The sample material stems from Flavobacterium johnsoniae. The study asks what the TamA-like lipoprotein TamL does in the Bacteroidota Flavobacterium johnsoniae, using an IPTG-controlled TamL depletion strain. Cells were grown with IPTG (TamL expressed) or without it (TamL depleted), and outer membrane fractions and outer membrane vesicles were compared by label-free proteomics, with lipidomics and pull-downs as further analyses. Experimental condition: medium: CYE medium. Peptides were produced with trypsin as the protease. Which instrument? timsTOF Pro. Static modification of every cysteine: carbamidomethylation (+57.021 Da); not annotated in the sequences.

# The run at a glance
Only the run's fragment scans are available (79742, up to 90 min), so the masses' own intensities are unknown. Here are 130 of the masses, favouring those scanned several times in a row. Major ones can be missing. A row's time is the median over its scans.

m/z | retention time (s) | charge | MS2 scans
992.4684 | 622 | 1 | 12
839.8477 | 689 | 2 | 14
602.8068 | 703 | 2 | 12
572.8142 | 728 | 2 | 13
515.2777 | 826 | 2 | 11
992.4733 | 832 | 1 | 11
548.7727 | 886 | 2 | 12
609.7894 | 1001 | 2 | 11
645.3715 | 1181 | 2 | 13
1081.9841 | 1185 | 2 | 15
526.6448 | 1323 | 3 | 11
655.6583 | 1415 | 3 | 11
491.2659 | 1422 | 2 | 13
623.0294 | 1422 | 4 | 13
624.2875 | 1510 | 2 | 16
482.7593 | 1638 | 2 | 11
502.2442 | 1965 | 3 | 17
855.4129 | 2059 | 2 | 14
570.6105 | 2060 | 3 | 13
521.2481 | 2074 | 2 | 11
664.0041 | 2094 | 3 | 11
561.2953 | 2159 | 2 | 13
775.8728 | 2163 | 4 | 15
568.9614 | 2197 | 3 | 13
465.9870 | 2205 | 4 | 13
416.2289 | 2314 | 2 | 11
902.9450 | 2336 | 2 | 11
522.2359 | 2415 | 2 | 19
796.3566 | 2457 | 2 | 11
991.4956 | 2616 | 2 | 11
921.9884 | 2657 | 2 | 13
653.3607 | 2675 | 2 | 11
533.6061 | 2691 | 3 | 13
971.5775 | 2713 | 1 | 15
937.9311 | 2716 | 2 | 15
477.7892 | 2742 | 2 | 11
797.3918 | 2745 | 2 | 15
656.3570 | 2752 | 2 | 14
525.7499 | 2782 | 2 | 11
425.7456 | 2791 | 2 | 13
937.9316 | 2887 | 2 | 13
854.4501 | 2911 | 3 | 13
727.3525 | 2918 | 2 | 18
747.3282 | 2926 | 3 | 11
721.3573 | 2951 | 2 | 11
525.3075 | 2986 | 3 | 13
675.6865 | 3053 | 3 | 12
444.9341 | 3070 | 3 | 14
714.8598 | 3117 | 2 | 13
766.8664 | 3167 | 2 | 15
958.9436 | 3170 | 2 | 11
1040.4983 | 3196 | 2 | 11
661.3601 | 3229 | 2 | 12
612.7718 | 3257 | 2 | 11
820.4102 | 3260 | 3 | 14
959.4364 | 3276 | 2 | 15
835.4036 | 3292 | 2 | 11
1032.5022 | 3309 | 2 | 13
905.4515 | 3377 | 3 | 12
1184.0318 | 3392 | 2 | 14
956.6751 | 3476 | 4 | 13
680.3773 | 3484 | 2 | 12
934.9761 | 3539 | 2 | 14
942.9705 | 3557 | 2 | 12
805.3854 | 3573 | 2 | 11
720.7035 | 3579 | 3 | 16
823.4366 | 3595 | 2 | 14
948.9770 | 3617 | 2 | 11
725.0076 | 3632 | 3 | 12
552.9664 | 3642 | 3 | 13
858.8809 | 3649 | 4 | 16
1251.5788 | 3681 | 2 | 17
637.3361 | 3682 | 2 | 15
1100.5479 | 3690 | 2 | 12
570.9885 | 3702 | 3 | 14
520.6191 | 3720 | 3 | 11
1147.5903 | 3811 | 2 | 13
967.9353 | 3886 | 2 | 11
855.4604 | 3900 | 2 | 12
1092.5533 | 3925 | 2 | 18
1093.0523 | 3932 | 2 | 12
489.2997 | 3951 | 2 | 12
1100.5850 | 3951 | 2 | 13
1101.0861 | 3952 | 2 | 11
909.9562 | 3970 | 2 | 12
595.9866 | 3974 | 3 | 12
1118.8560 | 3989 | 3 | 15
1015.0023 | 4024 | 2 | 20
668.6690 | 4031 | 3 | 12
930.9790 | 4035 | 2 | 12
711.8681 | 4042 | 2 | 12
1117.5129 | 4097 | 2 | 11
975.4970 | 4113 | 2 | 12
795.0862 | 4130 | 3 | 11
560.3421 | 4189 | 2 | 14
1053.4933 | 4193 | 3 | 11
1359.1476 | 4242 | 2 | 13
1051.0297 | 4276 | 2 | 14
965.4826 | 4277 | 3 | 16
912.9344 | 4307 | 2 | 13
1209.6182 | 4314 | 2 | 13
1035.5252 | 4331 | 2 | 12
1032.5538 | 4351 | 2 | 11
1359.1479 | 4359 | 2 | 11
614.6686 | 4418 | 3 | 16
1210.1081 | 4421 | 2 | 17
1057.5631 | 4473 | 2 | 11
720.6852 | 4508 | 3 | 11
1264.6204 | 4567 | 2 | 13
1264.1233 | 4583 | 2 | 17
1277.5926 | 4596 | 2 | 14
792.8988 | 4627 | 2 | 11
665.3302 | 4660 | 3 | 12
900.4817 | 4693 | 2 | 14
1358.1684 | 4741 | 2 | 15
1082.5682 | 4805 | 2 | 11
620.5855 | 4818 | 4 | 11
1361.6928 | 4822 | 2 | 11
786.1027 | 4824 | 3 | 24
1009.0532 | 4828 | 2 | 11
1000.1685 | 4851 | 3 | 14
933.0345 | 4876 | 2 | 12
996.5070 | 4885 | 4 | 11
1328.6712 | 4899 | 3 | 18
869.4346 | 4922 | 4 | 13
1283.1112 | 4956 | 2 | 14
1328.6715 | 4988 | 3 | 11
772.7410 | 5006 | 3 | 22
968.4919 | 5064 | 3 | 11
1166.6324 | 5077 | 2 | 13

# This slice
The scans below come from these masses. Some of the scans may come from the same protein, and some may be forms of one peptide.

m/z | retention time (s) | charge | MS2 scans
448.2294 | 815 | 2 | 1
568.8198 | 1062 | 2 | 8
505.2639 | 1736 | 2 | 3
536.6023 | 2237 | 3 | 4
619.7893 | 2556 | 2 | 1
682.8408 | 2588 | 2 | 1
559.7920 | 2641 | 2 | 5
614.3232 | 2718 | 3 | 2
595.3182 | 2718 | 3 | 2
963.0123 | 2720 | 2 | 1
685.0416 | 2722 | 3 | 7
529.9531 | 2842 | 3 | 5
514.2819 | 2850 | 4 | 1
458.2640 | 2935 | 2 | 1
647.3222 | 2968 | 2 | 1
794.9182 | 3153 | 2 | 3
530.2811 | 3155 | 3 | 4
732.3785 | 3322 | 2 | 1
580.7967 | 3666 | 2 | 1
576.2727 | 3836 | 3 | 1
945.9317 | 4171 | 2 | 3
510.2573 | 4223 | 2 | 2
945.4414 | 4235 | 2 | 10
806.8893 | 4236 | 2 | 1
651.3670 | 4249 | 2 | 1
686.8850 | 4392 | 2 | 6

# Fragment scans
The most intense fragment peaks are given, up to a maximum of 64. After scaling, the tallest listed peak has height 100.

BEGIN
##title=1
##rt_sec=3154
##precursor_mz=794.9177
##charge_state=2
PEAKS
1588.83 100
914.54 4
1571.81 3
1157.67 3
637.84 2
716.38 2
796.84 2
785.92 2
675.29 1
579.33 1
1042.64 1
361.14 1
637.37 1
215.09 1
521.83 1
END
Proposed sequence: ASGTN(+0.98)DKAGSALNLLR, 0.55
Fragment annotation:
579.33: y11++
675.29: b7+
785.92: precursor-H2O++
914.54: y9+
1042.64: y10+
1157.67: y11+
1588.83: precursor+

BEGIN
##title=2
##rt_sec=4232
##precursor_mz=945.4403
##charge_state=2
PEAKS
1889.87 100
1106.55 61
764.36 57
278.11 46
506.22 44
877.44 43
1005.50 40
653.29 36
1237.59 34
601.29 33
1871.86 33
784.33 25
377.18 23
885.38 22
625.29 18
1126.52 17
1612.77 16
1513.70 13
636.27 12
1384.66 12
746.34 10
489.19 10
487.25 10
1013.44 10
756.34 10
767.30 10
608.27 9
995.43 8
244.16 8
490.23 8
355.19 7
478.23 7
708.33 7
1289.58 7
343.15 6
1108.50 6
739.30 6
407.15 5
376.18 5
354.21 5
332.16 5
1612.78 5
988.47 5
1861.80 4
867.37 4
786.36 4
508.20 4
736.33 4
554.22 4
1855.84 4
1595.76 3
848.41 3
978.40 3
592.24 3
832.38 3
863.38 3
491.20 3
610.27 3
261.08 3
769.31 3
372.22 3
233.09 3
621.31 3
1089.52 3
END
Proposed sequence: YNVEFMTQIYNDQPK, 0.99
Fragment annotation:
244.16: y2+
261.08: b2-NH3+
278.11: b2+
354.21: y3-H2O+
355.19: y3-NH3+
372.22: y3+
377.18: b3+
478.23: a4+
487.25: y4+
489.19: b4-NH3+
490.23: int(NVEF)
506.22: b4+
601.29: y5+
625.29: a5+
636.27: b5-NH3+
653.29: b5+
746.34: y6-H2O+
764.36: y6+
767.30: b6-NH3+
784.33: b6+
867.37: b7-H2O+
877.44: y7+
885.38: b7+
988.47: y8-NH3+
995.43: b8-H2O+
1005.50: y8+
1013.44: b8+
1089.52: y9-NH3+
1106.55: y9+
1108.50: b9-H2O+
1126.52: b9+
1237.59: y10+
1289.58: b10+
1384.66: y11+
1513.70: y12+
1612.77: y13+
1889.87: precursor+

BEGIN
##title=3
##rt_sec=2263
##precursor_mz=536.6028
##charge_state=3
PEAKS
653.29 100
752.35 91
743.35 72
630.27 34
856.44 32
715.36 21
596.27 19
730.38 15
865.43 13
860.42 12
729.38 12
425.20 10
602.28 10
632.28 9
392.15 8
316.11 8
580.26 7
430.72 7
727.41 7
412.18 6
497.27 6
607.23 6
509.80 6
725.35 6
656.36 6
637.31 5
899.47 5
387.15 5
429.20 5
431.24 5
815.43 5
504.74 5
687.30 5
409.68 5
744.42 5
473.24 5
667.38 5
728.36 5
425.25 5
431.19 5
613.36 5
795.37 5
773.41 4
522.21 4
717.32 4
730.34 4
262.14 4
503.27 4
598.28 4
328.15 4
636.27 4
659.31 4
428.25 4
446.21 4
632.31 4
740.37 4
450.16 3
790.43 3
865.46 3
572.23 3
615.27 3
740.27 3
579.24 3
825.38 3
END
Proposed sequence: KDADAEIIVGGNYDK, 0.99
Fragment annotation:
262.14: y2+
387.15: int(ADAE)
392.15: int(GGNY)
412.18: b4-H2O+
425.20: y3+
429.20: int(DAEI)
450.16: int(GNYD)
522.21: y4-NH3+
579.24: y5-NH3+
596.27: y5+
602.28: a6+
630.27: b6+
636.27: y6-NH3+
653.29: y6+
715.36: a7+
725.35: b7-H2O+
743.35: b7+
752.35: y7+
856.44: b8+
865.43: y8+

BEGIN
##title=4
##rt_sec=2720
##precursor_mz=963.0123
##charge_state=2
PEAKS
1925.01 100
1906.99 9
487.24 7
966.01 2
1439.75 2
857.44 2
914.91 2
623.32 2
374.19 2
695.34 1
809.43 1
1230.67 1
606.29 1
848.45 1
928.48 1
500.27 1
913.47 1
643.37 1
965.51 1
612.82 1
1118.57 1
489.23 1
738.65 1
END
Proposed sequence: IVGETGGKDFIIAHPSANV, 0.60
Fragment annotation:
487.24: y5+
500.27: b5+
606.29: y6-H2O+
695.34: y7+
857.44: b9+
1230.67: b12+
1925.01: precursor+

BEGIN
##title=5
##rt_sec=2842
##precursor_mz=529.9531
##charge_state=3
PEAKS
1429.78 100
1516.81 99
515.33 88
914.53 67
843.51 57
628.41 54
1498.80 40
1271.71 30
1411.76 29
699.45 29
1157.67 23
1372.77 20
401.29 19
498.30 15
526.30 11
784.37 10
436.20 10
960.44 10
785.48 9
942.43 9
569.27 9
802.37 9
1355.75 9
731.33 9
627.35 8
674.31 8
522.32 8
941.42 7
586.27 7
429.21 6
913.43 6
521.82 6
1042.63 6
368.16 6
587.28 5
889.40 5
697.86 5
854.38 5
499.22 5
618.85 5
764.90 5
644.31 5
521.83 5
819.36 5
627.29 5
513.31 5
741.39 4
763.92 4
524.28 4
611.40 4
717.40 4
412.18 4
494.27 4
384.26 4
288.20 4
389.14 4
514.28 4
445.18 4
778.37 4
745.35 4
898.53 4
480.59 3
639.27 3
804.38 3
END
Proposed sequence: ASGTNDKAGSALNLLR, 0.99
Fragment annotation:
288.20: y2+
384.26: y3-NH3+
401.29: y3+
429.21: int(NDKA)
498.30: y4-NH3+
513.31: y10-NH3++
515.33: y4+
521.83: y10++
524.28: precursor-NH3+++
627.35: y12-H2O++
628.41: y5+
674.31: b7+
699.45: y6+
745.35: b8+
784.37: b9-H2O+
802.37: b9+
843.51: y8+
889.40: b10+
914.53: y9+
942.43: b11-H2O+
960.44: b11+
1042.63: y10+
1157.67: y11+
1271.71: y12+
1372.77: y13+
1411.76: y14-H2O+
1429.78: y14+
1498.80: y15-H2O+
1516.81: y15+

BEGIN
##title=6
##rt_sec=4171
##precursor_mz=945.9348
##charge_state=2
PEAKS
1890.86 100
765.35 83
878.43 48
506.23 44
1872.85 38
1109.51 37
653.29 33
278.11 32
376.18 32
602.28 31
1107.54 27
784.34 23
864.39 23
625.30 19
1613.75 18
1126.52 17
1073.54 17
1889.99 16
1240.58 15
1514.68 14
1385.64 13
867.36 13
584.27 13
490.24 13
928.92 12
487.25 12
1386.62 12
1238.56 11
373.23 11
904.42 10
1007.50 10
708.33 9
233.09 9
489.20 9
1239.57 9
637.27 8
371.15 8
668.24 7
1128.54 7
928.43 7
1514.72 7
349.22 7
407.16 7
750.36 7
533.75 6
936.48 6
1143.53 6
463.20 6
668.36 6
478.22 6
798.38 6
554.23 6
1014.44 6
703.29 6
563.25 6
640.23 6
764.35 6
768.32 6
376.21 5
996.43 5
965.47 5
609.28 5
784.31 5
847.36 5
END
Compared with scan 2, this peptide measures about 0.99 Da heavier. The peaks in common include scan 2's b2+, b4+, b5+, b6+, b9+ and y4+. Moved by the same mass: scan 2's y5+ to 602.28, y6+ to 765.35, y7+ to 878.43, y9+ to 1107.54, y10+ to 1238.56.
Proposed sequence: YNVEFMTQIYN(+0.98)DQPK, 0.95
Fragment annotation:
278.11: b2+
487.25: y4+
489.20: b4-NH3+
506.23: b4+
584.27: y5-H2O+
602.28: y5+
625.30: a5+
653.29: b5+
765.35: y6+
784.34: b6+
798.38: y13-H2O++
864.39: y14++
867.36: b7-H2O+
878.43: y7+
1107.54: y9+
1109.51: b9-NH3+
1126.52: b9+
1238.56: y10+
1385.64: y11+
1386.62: b11-H2O+
1514.68: y12+
1613.75: y13+
1890.86: precursor+

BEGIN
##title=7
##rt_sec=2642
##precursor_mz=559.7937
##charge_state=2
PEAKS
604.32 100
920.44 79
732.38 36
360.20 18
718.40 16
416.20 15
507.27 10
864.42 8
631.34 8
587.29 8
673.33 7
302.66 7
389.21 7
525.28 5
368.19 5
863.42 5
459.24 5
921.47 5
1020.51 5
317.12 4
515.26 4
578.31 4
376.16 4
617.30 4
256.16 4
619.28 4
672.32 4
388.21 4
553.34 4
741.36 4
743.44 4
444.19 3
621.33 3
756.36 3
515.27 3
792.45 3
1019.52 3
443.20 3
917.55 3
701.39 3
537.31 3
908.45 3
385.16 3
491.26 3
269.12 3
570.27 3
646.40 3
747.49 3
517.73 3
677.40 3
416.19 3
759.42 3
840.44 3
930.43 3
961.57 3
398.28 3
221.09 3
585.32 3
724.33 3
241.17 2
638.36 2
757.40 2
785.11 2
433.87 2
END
Proposed sequence: VVGMQPFGGAR, 0.99
Fragment annotation:
256.16: b3+
302.66: y6++
360.20: y4+
507.27: y5+
515.27: b5+
587.29: y6-NH3+
604.32: y6+
732.38: y7+
741.36: b7-H2O+
863.42: y8+
920.44: y9+
1019.52: y10+

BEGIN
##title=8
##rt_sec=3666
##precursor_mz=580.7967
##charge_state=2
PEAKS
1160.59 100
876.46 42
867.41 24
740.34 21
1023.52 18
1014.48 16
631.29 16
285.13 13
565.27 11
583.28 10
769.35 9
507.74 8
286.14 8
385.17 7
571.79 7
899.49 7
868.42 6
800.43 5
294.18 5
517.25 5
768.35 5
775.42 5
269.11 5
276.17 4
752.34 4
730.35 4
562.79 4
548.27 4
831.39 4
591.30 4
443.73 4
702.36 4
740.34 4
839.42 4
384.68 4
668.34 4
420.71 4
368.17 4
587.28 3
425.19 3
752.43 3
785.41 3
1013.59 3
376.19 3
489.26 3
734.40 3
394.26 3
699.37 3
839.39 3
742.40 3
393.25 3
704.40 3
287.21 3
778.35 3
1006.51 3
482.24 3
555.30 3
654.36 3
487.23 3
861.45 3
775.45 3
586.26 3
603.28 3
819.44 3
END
Proposed sequence: HFTGSTHVFK, 0.99
Fragment annotation:
276.17: y2-H2O+
285.13: b2+
294.18: y2+
368.17: b3-H2O+
384.68: b7++
393.25: y3+
425.19: b4-H2O+
507.74: b9++
571.79: precursor-H2O++
631.29: b6+
740.34: a7+
768.35: b7+
775.42: y7+
839.42: a8+
867.41: b8+
868.42: b8+ isotope
876.46: y8+
1006.51: y9-NH3+
1014.48: b9+
1023.52: y9+
1160.59: precursor+

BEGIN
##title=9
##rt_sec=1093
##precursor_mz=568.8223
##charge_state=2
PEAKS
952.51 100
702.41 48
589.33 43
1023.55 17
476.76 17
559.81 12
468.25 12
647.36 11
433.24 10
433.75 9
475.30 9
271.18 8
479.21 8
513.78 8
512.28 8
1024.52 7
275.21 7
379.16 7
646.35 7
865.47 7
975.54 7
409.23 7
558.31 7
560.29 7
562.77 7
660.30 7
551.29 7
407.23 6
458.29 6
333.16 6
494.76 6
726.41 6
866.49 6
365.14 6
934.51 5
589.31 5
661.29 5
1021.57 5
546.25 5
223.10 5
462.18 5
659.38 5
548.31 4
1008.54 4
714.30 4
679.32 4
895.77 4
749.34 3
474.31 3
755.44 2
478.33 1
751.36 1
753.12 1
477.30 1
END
Proposed sequence: LASYIDQAKK, 0.99
Fragment annotation:
275.21: y2+
433.24: y7++
468.25: y8-NH3++
474.31: y4+
476.76: y8++
479.21: int(SYID)
512.28: y9++
548.31: b5+
559.81: precursor-H2O++
589.33: y5+
702.41: y6+
865.47: y7+
934.51: y8-H2O+
952.51: y8+
1023.55: y9+

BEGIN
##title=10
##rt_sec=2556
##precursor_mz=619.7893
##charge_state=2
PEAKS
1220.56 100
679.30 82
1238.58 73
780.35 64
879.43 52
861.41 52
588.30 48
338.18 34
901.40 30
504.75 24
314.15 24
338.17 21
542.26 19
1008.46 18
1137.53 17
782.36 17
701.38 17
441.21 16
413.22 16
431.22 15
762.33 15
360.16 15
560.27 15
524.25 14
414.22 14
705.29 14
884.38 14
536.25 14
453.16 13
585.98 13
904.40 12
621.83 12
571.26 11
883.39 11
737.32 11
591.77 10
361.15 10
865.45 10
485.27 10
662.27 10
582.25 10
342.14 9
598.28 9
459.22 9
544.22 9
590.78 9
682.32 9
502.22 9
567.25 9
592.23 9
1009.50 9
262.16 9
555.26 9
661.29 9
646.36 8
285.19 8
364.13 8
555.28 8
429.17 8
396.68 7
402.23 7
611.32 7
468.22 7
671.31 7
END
Proposed sequence: ET(-18.01)FVTPEDYR, 0.50; or E(-18.01)TFVTPEDYR, 0.10
Fragment annotation (top candidate):
338.18: y2+
360.16: b3+
441.21: b4-H2O+
459.22: b4+
504.75: y8-H2O++
542.26: b5-H2O+
555.26: y9++
560.27: b5+
582.25: y4+
661.29: y5-H2O+
662.27: y5-NH3+
679.30: y5+
762.33: y6-H2O+
780.35: y6+
861.41: y7-H2O+
879.43: y7+
883.39: b8-H2O+
901.40: b8+
1008.46: y8-H2O+
1238.58: precursor+

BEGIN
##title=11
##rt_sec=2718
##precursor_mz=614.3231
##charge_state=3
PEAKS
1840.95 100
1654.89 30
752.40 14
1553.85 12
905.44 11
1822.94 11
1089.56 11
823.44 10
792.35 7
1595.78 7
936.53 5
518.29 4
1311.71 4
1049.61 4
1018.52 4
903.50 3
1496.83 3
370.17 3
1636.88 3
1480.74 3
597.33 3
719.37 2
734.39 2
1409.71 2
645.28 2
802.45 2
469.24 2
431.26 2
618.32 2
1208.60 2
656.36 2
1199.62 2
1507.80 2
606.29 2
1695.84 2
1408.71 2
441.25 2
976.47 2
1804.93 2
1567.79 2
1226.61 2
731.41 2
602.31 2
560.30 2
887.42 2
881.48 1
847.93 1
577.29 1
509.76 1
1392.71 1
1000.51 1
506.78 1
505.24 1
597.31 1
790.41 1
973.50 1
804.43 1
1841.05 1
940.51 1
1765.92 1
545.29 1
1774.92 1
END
Proposed sequence: GETGGKDFIIAHPSANVK, 0.99
Fragment annotation:
370.17: int(PSAN)
431.26: y4+
469.24: int(PSANV)
509.76: b10++
518.29: y5+
545.29: b11++
597.33: y6-H2O+
645.28: b7+
656.36: y12++
734.39: y7-H2O+
752.40: y7+
792.35: b8+
823.44: y8+
847.93: b17++
887.42: b9-H2O+
905.44: b9+
936.53: y9+
1000.51: b10-H2O+
1018.52: b10+
1049.61: y10+
1089.56: b11+
1208.60: b12-H2O+
1226.61: b12+
1311.71: y12+
1496.83: y14+
1553.85: y15+
1567.79: a16+
1595.78: b16+
1636.88: y16-H2O+
1654.89: y16+
1765.92: y17-H2O+
1840.95: precursor+

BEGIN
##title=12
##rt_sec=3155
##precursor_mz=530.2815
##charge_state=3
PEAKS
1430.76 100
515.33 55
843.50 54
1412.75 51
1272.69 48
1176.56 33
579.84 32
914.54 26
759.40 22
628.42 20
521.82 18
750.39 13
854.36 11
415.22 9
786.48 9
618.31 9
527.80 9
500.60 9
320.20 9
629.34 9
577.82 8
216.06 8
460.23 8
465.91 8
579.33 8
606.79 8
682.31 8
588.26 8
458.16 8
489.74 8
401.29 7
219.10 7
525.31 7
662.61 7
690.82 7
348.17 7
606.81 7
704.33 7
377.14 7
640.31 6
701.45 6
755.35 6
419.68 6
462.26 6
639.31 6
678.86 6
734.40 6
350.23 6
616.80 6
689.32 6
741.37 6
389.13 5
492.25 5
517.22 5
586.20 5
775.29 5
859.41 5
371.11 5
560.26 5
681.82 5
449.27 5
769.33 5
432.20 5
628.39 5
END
Relative to scan 5, the neutral mass is about 0.99 Da heavier. The peaks in common include that scan's y3+, y4+, y5+, y8+, y9+ and y10++. Shifted by that mass: scan 5's y12+ to 1272.69, y14+ to 1430.76.
Proposed sequence: ASGTN(+0.98)DKAGSALNLLR, 0.95
Fragment annotation:
350.23: y6++
389.13: int(GTN(+0.98)D)
401.29: y3+
515.33: y4+
521.82: y10++
579.33: y11++
628.42: y5+
678.86: y13-NH3++
750.39: y15-H2O++
759.40: y15++
786.48: y7+
843.50: y8+
914.54: y9+
1272.69: y12+
1412.75: y14-H2O+
1430.76: y14+

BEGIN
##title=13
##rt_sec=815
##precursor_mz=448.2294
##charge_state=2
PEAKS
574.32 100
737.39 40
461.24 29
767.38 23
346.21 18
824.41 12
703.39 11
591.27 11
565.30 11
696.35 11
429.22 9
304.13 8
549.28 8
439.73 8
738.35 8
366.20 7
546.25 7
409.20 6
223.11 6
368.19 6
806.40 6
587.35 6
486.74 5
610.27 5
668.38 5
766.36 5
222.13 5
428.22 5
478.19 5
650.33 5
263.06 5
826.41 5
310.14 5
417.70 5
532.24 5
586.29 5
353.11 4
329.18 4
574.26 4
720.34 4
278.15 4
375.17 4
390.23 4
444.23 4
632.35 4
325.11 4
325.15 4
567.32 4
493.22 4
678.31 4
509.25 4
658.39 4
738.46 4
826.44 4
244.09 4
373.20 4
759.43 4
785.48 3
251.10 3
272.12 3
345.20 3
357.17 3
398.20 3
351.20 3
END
Proposed sequence: ASYIDQAK, 0.99
Fragment annotation:
223.11: int(SY-CO)
251.10: int(SY)
304.13: b3-H2O+
329.18: y3-NH3+
346.21: y3+
461.24: y4+
532.24: b5-H2O+
574.32: y5+
678.31: b6+
737.39: y6+
806.40: y7-H2O+
824.41: y7+

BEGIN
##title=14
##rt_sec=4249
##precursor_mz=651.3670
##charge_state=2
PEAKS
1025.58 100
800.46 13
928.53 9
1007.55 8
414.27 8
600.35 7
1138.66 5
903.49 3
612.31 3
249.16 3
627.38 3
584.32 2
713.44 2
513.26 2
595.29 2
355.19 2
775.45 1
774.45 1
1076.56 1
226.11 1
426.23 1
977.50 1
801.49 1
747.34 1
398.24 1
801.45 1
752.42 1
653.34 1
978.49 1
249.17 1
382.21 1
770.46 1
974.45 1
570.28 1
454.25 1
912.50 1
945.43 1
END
Proposed sequence: YIPQSLWPAVK, 0.99
Fragment annotation:
249.16: a2+
414.27: y4+
426.23: int(IPQS)
454.25: int(WPAV)
600.35: y5+
713.44: y6+
800.46: y7+
928.53: y8+
1007.55: y9-H2O+
1025.58: y9+
1138.66: y10+

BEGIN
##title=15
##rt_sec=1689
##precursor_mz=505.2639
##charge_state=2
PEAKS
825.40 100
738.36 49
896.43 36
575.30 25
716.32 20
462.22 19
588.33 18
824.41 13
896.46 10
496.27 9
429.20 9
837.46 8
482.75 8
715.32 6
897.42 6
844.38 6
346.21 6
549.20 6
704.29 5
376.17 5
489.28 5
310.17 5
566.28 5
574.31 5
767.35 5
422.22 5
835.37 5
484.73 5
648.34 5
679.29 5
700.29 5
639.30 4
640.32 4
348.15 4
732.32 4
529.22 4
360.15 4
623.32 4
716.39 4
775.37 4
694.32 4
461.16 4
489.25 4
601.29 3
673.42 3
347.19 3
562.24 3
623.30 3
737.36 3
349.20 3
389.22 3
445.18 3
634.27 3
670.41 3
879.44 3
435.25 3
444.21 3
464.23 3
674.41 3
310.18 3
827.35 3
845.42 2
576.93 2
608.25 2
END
Compared with scan 9, the neutral mass is about 127.12 Da lighter. Moved by the same mass: scan 9's y4+ to 347.19 (y3+ here), y5+ to 462.22 (y4+ here), y6+ to 575.30 (y5+ here), y7+ to 738.36 (y6+ here), y8+ to 825.40 (y7+ here).
Proposed sequence: LASYIDQ(+0.98)AK, 0.95
Fragment annotation:
347.19: y3+
429.20: int(IDQ(+0.98)A)
444.21: y4-H2O+
462.22: y4+
575.30: y5+
738.36: y6+
825.40: y7+
896.43: y8+

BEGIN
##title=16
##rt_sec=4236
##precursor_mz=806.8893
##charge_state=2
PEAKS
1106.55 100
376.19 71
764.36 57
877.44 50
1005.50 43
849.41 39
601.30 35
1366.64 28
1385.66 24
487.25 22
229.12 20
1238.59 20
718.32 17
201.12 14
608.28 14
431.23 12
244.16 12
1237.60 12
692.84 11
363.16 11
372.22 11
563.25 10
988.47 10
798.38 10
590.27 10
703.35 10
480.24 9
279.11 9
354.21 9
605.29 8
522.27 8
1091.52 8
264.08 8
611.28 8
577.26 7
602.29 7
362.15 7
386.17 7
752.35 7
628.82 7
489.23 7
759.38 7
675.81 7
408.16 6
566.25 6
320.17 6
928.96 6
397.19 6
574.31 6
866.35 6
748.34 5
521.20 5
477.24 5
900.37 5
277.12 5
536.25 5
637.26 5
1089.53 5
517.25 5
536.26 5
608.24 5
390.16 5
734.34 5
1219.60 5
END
Relative to scan 2, the neutral mass is about 277.10 Da lighter. Shared peaks include that scan's y3+, y4+, y5+, y6+, y7+, y8+, y9+ and y10+. Shifted by that mass: scan 2's b4+ to 229.12 (b2+ here), b5+ to 376.19 (b3+ here), b7+ to 608.28 (b5+ here), b9+ to 849.41 (b7+ here).
Proposed sequence: VEFMTQIYNDQPK, 0.99
Fragment annotation:
201.12: a2+
229.12: b2+
244.16: y2+
277.12: int(EF)
354.21: y3-H2O+
372.22: y3+
376.19: b3+
487.25: y4+
521.20: int(YNDQ)
590.27: b5-H2O+
601.30: y5+
608.28: b5+
692.84: y11++
718.32: b6-H2O+
748.34: y12-H2O++
764.36: y6+
798.38: precursor-NH3++
849.41: b7+
877.44: y7+
988.47: y8-NH3+
1005.50: y8+
1089.53: y9-NH3+
1106.55: y9+
1219.60: y10-H2O+
1237.60: y10+
1366.64: y11-H2O+

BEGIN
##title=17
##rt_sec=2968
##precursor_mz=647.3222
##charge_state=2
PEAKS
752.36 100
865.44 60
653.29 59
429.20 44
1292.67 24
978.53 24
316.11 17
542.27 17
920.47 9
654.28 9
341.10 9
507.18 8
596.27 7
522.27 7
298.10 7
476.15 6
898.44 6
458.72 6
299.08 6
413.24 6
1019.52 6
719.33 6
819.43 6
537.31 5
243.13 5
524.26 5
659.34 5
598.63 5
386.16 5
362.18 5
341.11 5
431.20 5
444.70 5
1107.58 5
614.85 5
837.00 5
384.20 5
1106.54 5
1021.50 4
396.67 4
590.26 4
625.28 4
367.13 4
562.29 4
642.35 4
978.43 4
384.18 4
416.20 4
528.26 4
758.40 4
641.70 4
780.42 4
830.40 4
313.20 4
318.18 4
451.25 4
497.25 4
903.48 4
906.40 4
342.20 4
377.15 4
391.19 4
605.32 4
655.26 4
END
Against scan 3, the neutral mass is about 314.16 Da lighter. Recurring here: scan 3's y5+, y6+, y7+ and y8+. Shifted by that mass: scan 3's b6+ to 316.11 (b3+ here), b7+ to 429.20 (b4+ here), b8+ to 542.27 (b5+ here).
Proposed sequence: DAEIIVGGNYDK, 0.99
Fragment annotation:
243.13: int(EI)
298.10: b3-H2O+
316.11: b3+
429.20: b4+
524.26: b5-H2O+
542.27: b5+
596.27: y5+
653.29: y6+
752.36: y7+
865.44: y8+
978.53: y9+
1107.58: y10+

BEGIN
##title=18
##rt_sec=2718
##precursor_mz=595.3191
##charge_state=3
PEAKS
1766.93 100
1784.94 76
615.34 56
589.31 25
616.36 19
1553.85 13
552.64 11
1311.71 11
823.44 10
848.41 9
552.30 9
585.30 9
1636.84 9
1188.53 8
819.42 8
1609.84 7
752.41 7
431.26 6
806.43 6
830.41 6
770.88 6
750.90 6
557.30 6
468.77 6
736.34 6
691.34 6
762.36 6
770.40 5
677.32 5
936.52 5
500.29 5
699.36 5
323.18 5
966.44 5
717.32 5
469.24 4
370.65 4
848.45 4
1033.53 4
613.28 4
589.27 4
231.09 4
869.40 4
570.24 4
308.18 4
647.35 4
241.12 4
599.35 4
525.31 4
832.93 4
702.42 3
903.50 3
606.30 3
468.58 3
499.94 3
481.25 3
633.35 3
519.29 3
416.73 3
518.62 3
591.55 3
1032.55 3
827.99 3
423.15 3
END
Relative to scan 11, the neutral mass is about 57.01 Da lighter. Recurring here: scan 11's y4+, y7+, y8+, y9+, y12+ and y15+. Moved by the same mass, divided by the ion's charge: that scan's b9+ to 848.41 (b8+ here), b10++ to 481.25 (b9++ here), b11+ to 1032.55 (b10+ here), b17++ to 819.42 (b16++ here).
Proposed sequence: ETGGKDFIIAHPSANVK, 0.99
Fragment annotation:
231.09: b2+
308.18: y6++
431.26: y4+
468.77: y9++
469.24: int(PSANV)
481.25: b9++
500.29: y5-H2O+
525.31: y10++
552.30: y16+++
552.64: y16+++ isotope
570.24: b6-H2O+
585.30: b11++
589.31: precursor-H2O+++
615.34: y6+
647.35: y12-H2O++
717.32: b7-H2O+
752.41: y7+
806.43: y8-NH3+
819.42: b16++
823.44: y8+
830.41: b8-H2O+
848.41: b8+
936.52: y9+
1032.55: b10+
1311.71: y12+
1553.85: y15+

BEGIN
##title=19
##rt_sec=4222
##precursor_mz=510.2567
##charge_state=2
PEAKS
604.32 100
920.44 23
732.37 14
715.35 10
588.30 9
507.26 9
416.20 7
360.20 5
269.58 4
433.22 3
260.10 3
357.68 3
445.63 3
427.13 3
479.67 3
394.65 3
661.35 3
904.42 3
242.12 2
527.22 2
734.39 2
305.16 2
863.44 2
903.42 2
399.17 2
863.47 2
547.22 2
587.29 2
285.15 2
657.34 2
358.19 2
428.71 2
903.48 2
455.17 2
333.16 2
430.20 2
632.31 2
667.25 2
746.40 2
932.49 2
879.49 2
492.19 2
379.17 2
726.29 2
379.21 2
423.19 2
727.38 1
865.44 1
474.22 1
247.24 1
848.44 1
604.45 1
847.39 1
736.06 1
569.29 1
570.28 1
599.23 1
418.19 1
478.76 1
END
Against scan 7, the neutral mass is about 99.07 Da lighter. The peaks in common include scan 7's y4+, y5+, y6+, y7+ and y9+. Shifted by that mass: that scan's b5+ to 416.20 (b4+ here).
Proposed sequence: VGMQPFGGAR, 0.99
Fragment annotation:
260.10: int(MQ)
333.16: int(FGGA)
360.20: y4+
399.17: b4-NH3+
416.20: b4+
507.26: y5+
587.29: y6-NH3+
604.32: y6+
715.35: y7-NH3+
732.37: y7+
903.42: y9-NH3+
904.42: y9-NH3+ isotope
920.44: y9+

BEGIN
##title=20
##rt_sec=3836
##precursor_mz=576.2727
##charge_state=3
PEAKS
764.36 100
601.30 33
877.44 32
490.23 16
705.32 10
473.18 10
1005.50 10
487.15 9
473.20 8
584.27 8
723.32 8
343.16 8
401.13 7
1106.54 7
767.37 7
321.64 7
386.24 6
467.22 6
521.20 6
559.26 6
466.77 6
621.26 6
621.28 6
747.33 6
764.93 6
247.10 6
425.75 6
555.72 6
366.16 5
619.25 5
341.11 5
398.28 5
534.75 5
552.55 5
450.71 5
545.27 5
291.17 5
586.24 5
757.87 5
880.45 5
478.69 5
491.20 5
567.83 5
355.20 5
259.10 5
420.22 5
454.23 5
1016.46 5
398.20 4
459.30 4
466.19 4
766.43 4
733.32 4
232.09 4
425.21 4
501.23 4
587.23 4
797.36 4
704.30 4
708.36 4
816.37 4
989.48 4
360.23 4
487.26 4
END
Against scan 16, this peptide measures about 114.03 Da heavier. Recurring here: scan 16's y4+, y5+, y6+, y7+, y8+ and y9+. Shifted by that mass: that scan's b2+ to 343.16 (b3+ here), b3+ to 490.23 (b4+ here).
Proposed sequence: NVEFMTQIYNDQPK, 0.99
Fragment annotation:
343.16: b3+
355.20: y3-NH3+
473.20: b4-NH3+
487.26: y4+
490.23: b4+
521.20: int(YNDQ)
545.27: y9-NH3++
584.27: y5-NH3+
601.30: y5+
621.28: b5+
704.30: b6-H2O+
747.33: y6-NH3+
764.36: y6+
877.44: y7+
1005.50: y8+
1106.54: y9+

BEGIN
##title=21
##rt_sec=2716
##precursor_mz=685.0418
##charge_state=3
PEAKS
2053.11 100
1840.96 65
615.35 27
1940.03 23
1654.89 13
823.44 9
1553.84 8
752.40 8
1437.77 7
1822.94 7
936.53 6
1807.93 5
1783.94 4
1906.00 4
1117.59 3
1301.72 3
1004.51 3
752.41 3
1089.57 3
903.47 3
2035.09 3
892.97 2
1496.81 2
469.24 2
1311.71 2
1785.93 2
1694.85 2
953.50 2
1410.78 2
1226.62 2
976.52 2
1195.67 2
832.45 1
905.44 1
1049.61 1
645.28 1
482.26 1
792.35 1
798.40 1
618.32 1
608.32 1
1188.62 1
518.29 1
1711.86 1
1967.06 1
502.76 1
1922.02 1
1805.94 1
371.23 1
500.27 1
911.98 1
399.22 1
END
Compared with scan 11, the neutral mass is about 212.16 Da heavier. Recurring here: scan 11's y7+, y8+, y9+, y10+, y12+, y14+, y15+ and y16+. Shifted by that mass: scan 11's b8+ to 1004.51 (b10+ here), b9+ to 1117.59 (b11+ here), b11+ to 1301.72 (b13+ here), b16+ to 1807.93 (b18+ here).
Proposed sequence: IVGETGGKDFIIAHPSANVK, 0.99
Fragment annotation:
371.23: a4+
399.22: b4+
469.24: int(PSANV)
482.26: b5-H2O+
500.27: b5+
502.76: b10++
518.29: y5+
615.35: y6+
752.40: y7+
823.44: y8+
911.98: y18-H2O++
936.53: y9+
976.52: a10+
1004.51: b10+
1049.61: y10+
1117.59: b11+
1301.72: b13+
1311.71: y12+
1496.81: y14+
1553.84: y15+
1654.89: y16+
1783.94: y17+
1807.93: b18+
1822.94: y18-H2O+
1840.96: y18+
1922.02: y19-H2O+
1940.03: y19+
2053.11: precursor+

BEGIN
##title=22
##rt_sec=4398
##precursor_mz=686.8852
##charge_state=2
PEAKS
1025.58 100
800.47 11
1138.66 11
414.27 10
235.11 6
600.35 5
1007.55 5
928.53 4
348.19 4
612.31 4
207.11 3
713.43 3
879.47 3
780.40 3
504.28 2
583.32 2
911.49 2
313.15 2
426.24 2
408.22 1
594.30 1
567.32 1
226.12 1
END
Relative to scan 14, the neutral mass is about 71.04 Da heavier. Recurring here: scan 14's y4+, y5+, y6+, y7+, y8+, y9+ and y10+.
Proposed sequence: AYIPQSLWPAVK, 0.99
Fragment annotation:
207.11: a2+
226.12: int(PQ)
235.11: b2+
313.15: int(PQS)
348.19: b3+
414.27: y4+
426.24: int(IPQS)
504.28: y9-H2O++
583.32: y5-NH3+
600.35: y5+
612.31: int(PQSLW)
713.43: y6+
800.47: y7+
911.49: y8-NH3+
928.53: y8+
1025.58: y9+
1138.66: y10+

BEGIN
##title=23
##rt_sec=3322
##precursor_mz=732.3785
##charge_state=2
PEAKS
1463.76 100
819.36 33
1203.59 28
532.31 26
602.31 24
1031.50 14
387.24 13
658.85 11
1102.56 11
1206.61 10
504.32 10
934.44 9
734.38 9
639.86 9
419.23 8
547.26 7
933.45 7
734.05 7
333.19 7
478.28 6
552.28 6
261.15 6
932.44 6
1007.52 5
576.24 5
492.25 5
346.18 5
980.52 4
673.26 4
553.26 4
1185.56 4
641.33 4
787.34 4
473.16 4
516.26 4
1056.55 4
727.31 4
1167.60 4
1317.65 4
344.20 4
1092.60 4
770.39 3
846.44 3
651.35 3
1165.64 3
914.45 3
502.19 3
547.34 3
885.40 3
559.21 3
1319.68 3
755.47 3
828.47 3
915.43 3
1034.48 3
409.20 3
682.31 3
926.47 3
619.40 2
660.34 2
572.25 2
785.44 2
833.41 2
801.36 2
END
Proposed sequence: FITAVIHEGSFDK, 0.99
Fragment annotation:
344.20: b3-H2O+
504.32: a5+
516.26: y9++
532.31: b5+
553.26: y5+
602.31: y11++
658.85: y12++
682.31: y6+
801.36: y7-H2O+
819.36: y7+
914.45: y8-H2O+
915.43: y8-NH3+
932.44: y8+
1031.50: y9+
1102.56: y10+
1203.59: y11+
1317.65: b12+
1463.76: precursor+

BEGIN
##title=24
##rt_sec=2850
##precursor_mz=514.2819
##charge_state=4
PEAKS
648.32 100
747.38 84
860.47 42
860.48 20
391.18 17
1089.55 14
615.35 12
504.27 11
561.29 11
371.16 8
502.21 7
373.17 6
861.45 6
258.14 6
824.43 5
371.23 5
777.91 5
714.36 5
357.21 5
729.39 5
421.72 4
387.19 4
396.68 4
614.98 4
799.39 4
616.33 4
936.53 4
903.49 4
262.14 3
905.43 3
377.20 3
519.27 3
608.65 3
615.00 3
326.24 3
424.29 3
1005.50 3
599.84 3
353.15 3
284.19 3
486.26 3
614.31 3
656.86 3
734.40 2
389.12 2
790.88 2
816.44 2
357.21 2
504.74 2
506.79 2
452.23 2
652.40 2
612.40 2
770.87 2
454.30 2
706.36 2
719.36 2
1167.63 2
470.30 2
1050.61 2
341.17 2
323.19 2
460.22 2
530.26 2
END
Proposed sequence: IVGETGGKDFIIAHPSAN(+0.98)VK, 0.40; or IVGETGGKDFIIAHPSANVK via the M+1 peak, 0.10
Fragment annotation (top candidate):
377.20: y7++
519.27: y5+
614.31: b7+
616.33: y6+
656.86: y12++
777.91: y15++
824.43: y8+
1050.61: y10+

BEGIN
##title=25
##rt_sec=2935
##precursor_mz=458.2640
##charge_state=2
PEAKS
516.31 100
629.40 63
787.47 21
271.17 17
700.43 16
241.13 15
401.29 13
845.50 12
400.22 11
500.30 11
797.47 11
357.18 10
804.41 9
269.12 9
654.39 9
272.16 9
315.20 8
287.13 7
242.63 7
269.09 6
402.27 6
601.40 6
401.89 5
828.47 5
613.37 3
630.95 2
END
Proposed sequence: AGSALN(+0.98)LLR, 0.95
Fragment annotation:
269.12: b4-H2O+
272.16: int(SAL)
287.13: b4+
315.20: y5++
400.22: b5+
401.29: y3+
516.31: y4+
629.40: y5+
700.43: y6+
787.47: y7+

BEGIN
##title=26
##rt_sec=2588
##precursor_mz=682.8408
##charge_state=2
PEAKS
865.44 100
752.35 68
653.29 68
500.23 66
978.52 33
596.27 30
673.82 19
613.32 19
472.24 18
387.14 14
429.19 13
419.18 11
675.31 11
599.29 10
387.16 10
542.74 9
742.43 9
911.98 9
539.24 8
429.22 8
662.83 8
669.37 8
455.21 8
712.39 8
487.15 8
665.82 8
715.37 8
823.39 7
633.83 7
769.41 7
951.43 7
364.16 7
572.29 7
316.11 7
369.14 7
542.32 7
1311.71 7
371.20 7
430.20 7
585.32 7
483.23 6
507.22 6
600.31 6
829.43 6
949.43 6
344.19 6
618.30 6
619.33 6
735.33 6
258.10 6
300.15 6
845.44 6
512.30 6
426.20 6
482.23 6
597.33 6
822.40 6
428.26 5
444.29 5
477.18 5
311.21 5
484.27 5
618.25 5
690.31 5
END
Against scan 17, the neutral mass is about 71.04 Da heavier. Shared peaks include that scan's y5+, y6+, y7+, y8+ and y9+. Shifted by that mass: scan 17's b3+ to 387.16 (b4+ here), b4+ to 500.23 (b5+ here), b5+ to 613.32 (b6+ here).
Proposed sequence: ADAEIIVGGNYDK, 0.99
Fragment annotation:
316.11: int(DAE)
369.14: b4-H2O+
387.16: b4+
482.23: b5-H2O+
500.23: b5+
539.24: y4+
585.32: a6+
596.27: y5+
613.32: b6+
653.29: y6+
673.82: precursor-H2O++
712.39: b7+
735.33: y7-NH3+
752.35: y7+
769.41: b8+
865.44: y8+
978.52: y9+

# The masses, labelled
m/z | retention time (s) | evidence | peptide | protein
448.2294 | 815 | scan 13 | ASYIDQAK | L-glutamate gamma-semialdehyde dehydrogenase (A0A1M5FX64)
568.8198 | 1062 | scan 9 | LASYIDQAKK | L-glutamate gamma-semialdehyde dehydrogenase (A0A1M5FX64)
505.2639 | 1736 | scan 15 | LASYIDQ(+0.98)AK | L-glutamate gamma-semialdehyde dehydrogenase (A0A1M5FX64)
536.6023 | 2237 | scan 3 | KDADAEIIVGGNYDK | L-glutamate gamma-semialdehyde dehydrogenase (A0A1M5FX64)
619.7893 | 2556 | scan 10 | ET(-18.01)FVTPEDYR (uncertain) | L-glutamate gamma-semialdehyde dehydrogenase (A0A1M5FX64), if the peptide is right
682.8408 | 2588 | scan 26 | ADAEIIVGGNYDK | L-glutamate gamma-semialdehyde dehydrogenase (A0A1M5FX64)
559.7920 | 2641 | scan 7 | VVGMQPFGGAR | L-glutamate gamma-semialdehyde dehydrogenase (A0A1M5FX64)
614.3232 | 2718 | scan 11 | GETGGKDFIIAHPSANVK | L-glutamate gamma-semialdehyde dehydrogenase (A0A1M5FX64)
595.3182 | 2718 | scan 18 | ETGGKDFIIAHPSANVK | L-glutamate gamma-semialdehyde dehydrogenase (A0A1M5FX64)
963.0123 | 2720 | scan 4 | IVGETGGKDFIIAHPSANV (uncertain) | L-glutamate gamma-semialdehyde dehydrogenase (A0A1M5FX64), if the peptide is right
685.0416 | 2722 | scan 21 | IVGETGGKDFIIAHPSANVK | L-glutamate gamma-semialdehyde dehydrogenase (A0A1M5FX64)
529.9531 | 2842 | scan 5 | ASGTNDKAGSALNLLR | L-glutamate gamma-semialdehyde dehydrogenase (A0A1M5FX64)
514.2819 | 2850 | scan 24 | IVGETGGKDFIIAHPSAN(+0.98)VK (only a guess) | L-glutamate gamma-semialdehyde dehydrogenase (A0A1M5FX64), if the peptide is right
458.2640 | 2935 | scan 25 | AGSALN(+0.98)LLR | L-glutamate gamma-semialdehyde dehydrogenase (A0A1M5FX64)
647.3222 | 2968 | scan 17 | DAEIIVGGNYDK | L-glutamate gamma-semialdehyde dehydrogenase (A0A1M5FX64)
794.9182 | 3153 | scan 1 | ASGTN(+0.98)DKAGSALNLLR (uncertain) | L-glutamate gamma-semialdehyde dehydrogenase (A0A1M5FX64), if the peptide is right
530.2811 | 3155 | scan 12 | ASGTN(+0.98)DKAGSALNLLR | L-glutamate gamma-semialdehyde dehydrogenase (A0A1M5FX64)
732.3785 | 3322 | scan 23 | FITAVIHEGSFDK | L-glutamate gamma-semialdehyde dehydrogenase (A0A1M5FX64)
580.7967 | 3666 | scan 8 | HFTGSTHVFK | L-glutamate gamma-semialdehyde dehydrogenase (A0A1M5FX64)
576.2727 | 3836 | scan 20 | NVEFMTQIYNDQPK | L-glutamate gamma-semialdehyde dehydrogenase (A0A1M5FX64)
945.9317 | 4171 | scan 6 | YNVEFMTQIYN(+0.98)DQPK | L-glutamate gamma-semialdehyde dehydrogenase (A0A1M5FX64)
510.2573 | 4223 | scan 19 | VGMQPFGGAR | L-glutamate gamma-semialdehyde dehydrogenase (A0A1M5FX64)
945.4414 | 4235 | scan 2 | YNVEFMTQIYNDQPK | L-glutamate gamma-semialdehyde dehydrogenase (A0A1M5FX64)
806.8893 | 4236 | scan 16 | VEFMTQIYNDQPK | L-glutamate gamma-semialdehyde dehydrogenase (A0A1M5FX64)
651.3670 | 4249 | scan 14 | YIPQSLWPAVK | L-glutamate gamma-semialdehyde dehydrogenase (A0A1M5FX64)
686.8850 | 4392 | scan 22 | AYIPQSLWPAVK | L-glutamate gamma-semialdehyde dehydrogenase (A0A1M5FX64)

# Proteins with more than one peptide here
- Scans 2, 3, 5, 6, 7, 8, 9, 11, 12, 13, 14, 15, 16, 17, 18, 19, 20, 21, 22, 23, 25 and 26: 20 peptides of L-glutamate gamma-semialdehyde dehydrogenase (SAMN05444388_101152, A0A1M5FX64). These scans cover residues 151-165, 262-271, 290-309, 333-344, 365-401 and 492-518 of its 541 residues. Scans 1, 4, 10 and 24 may belong here too.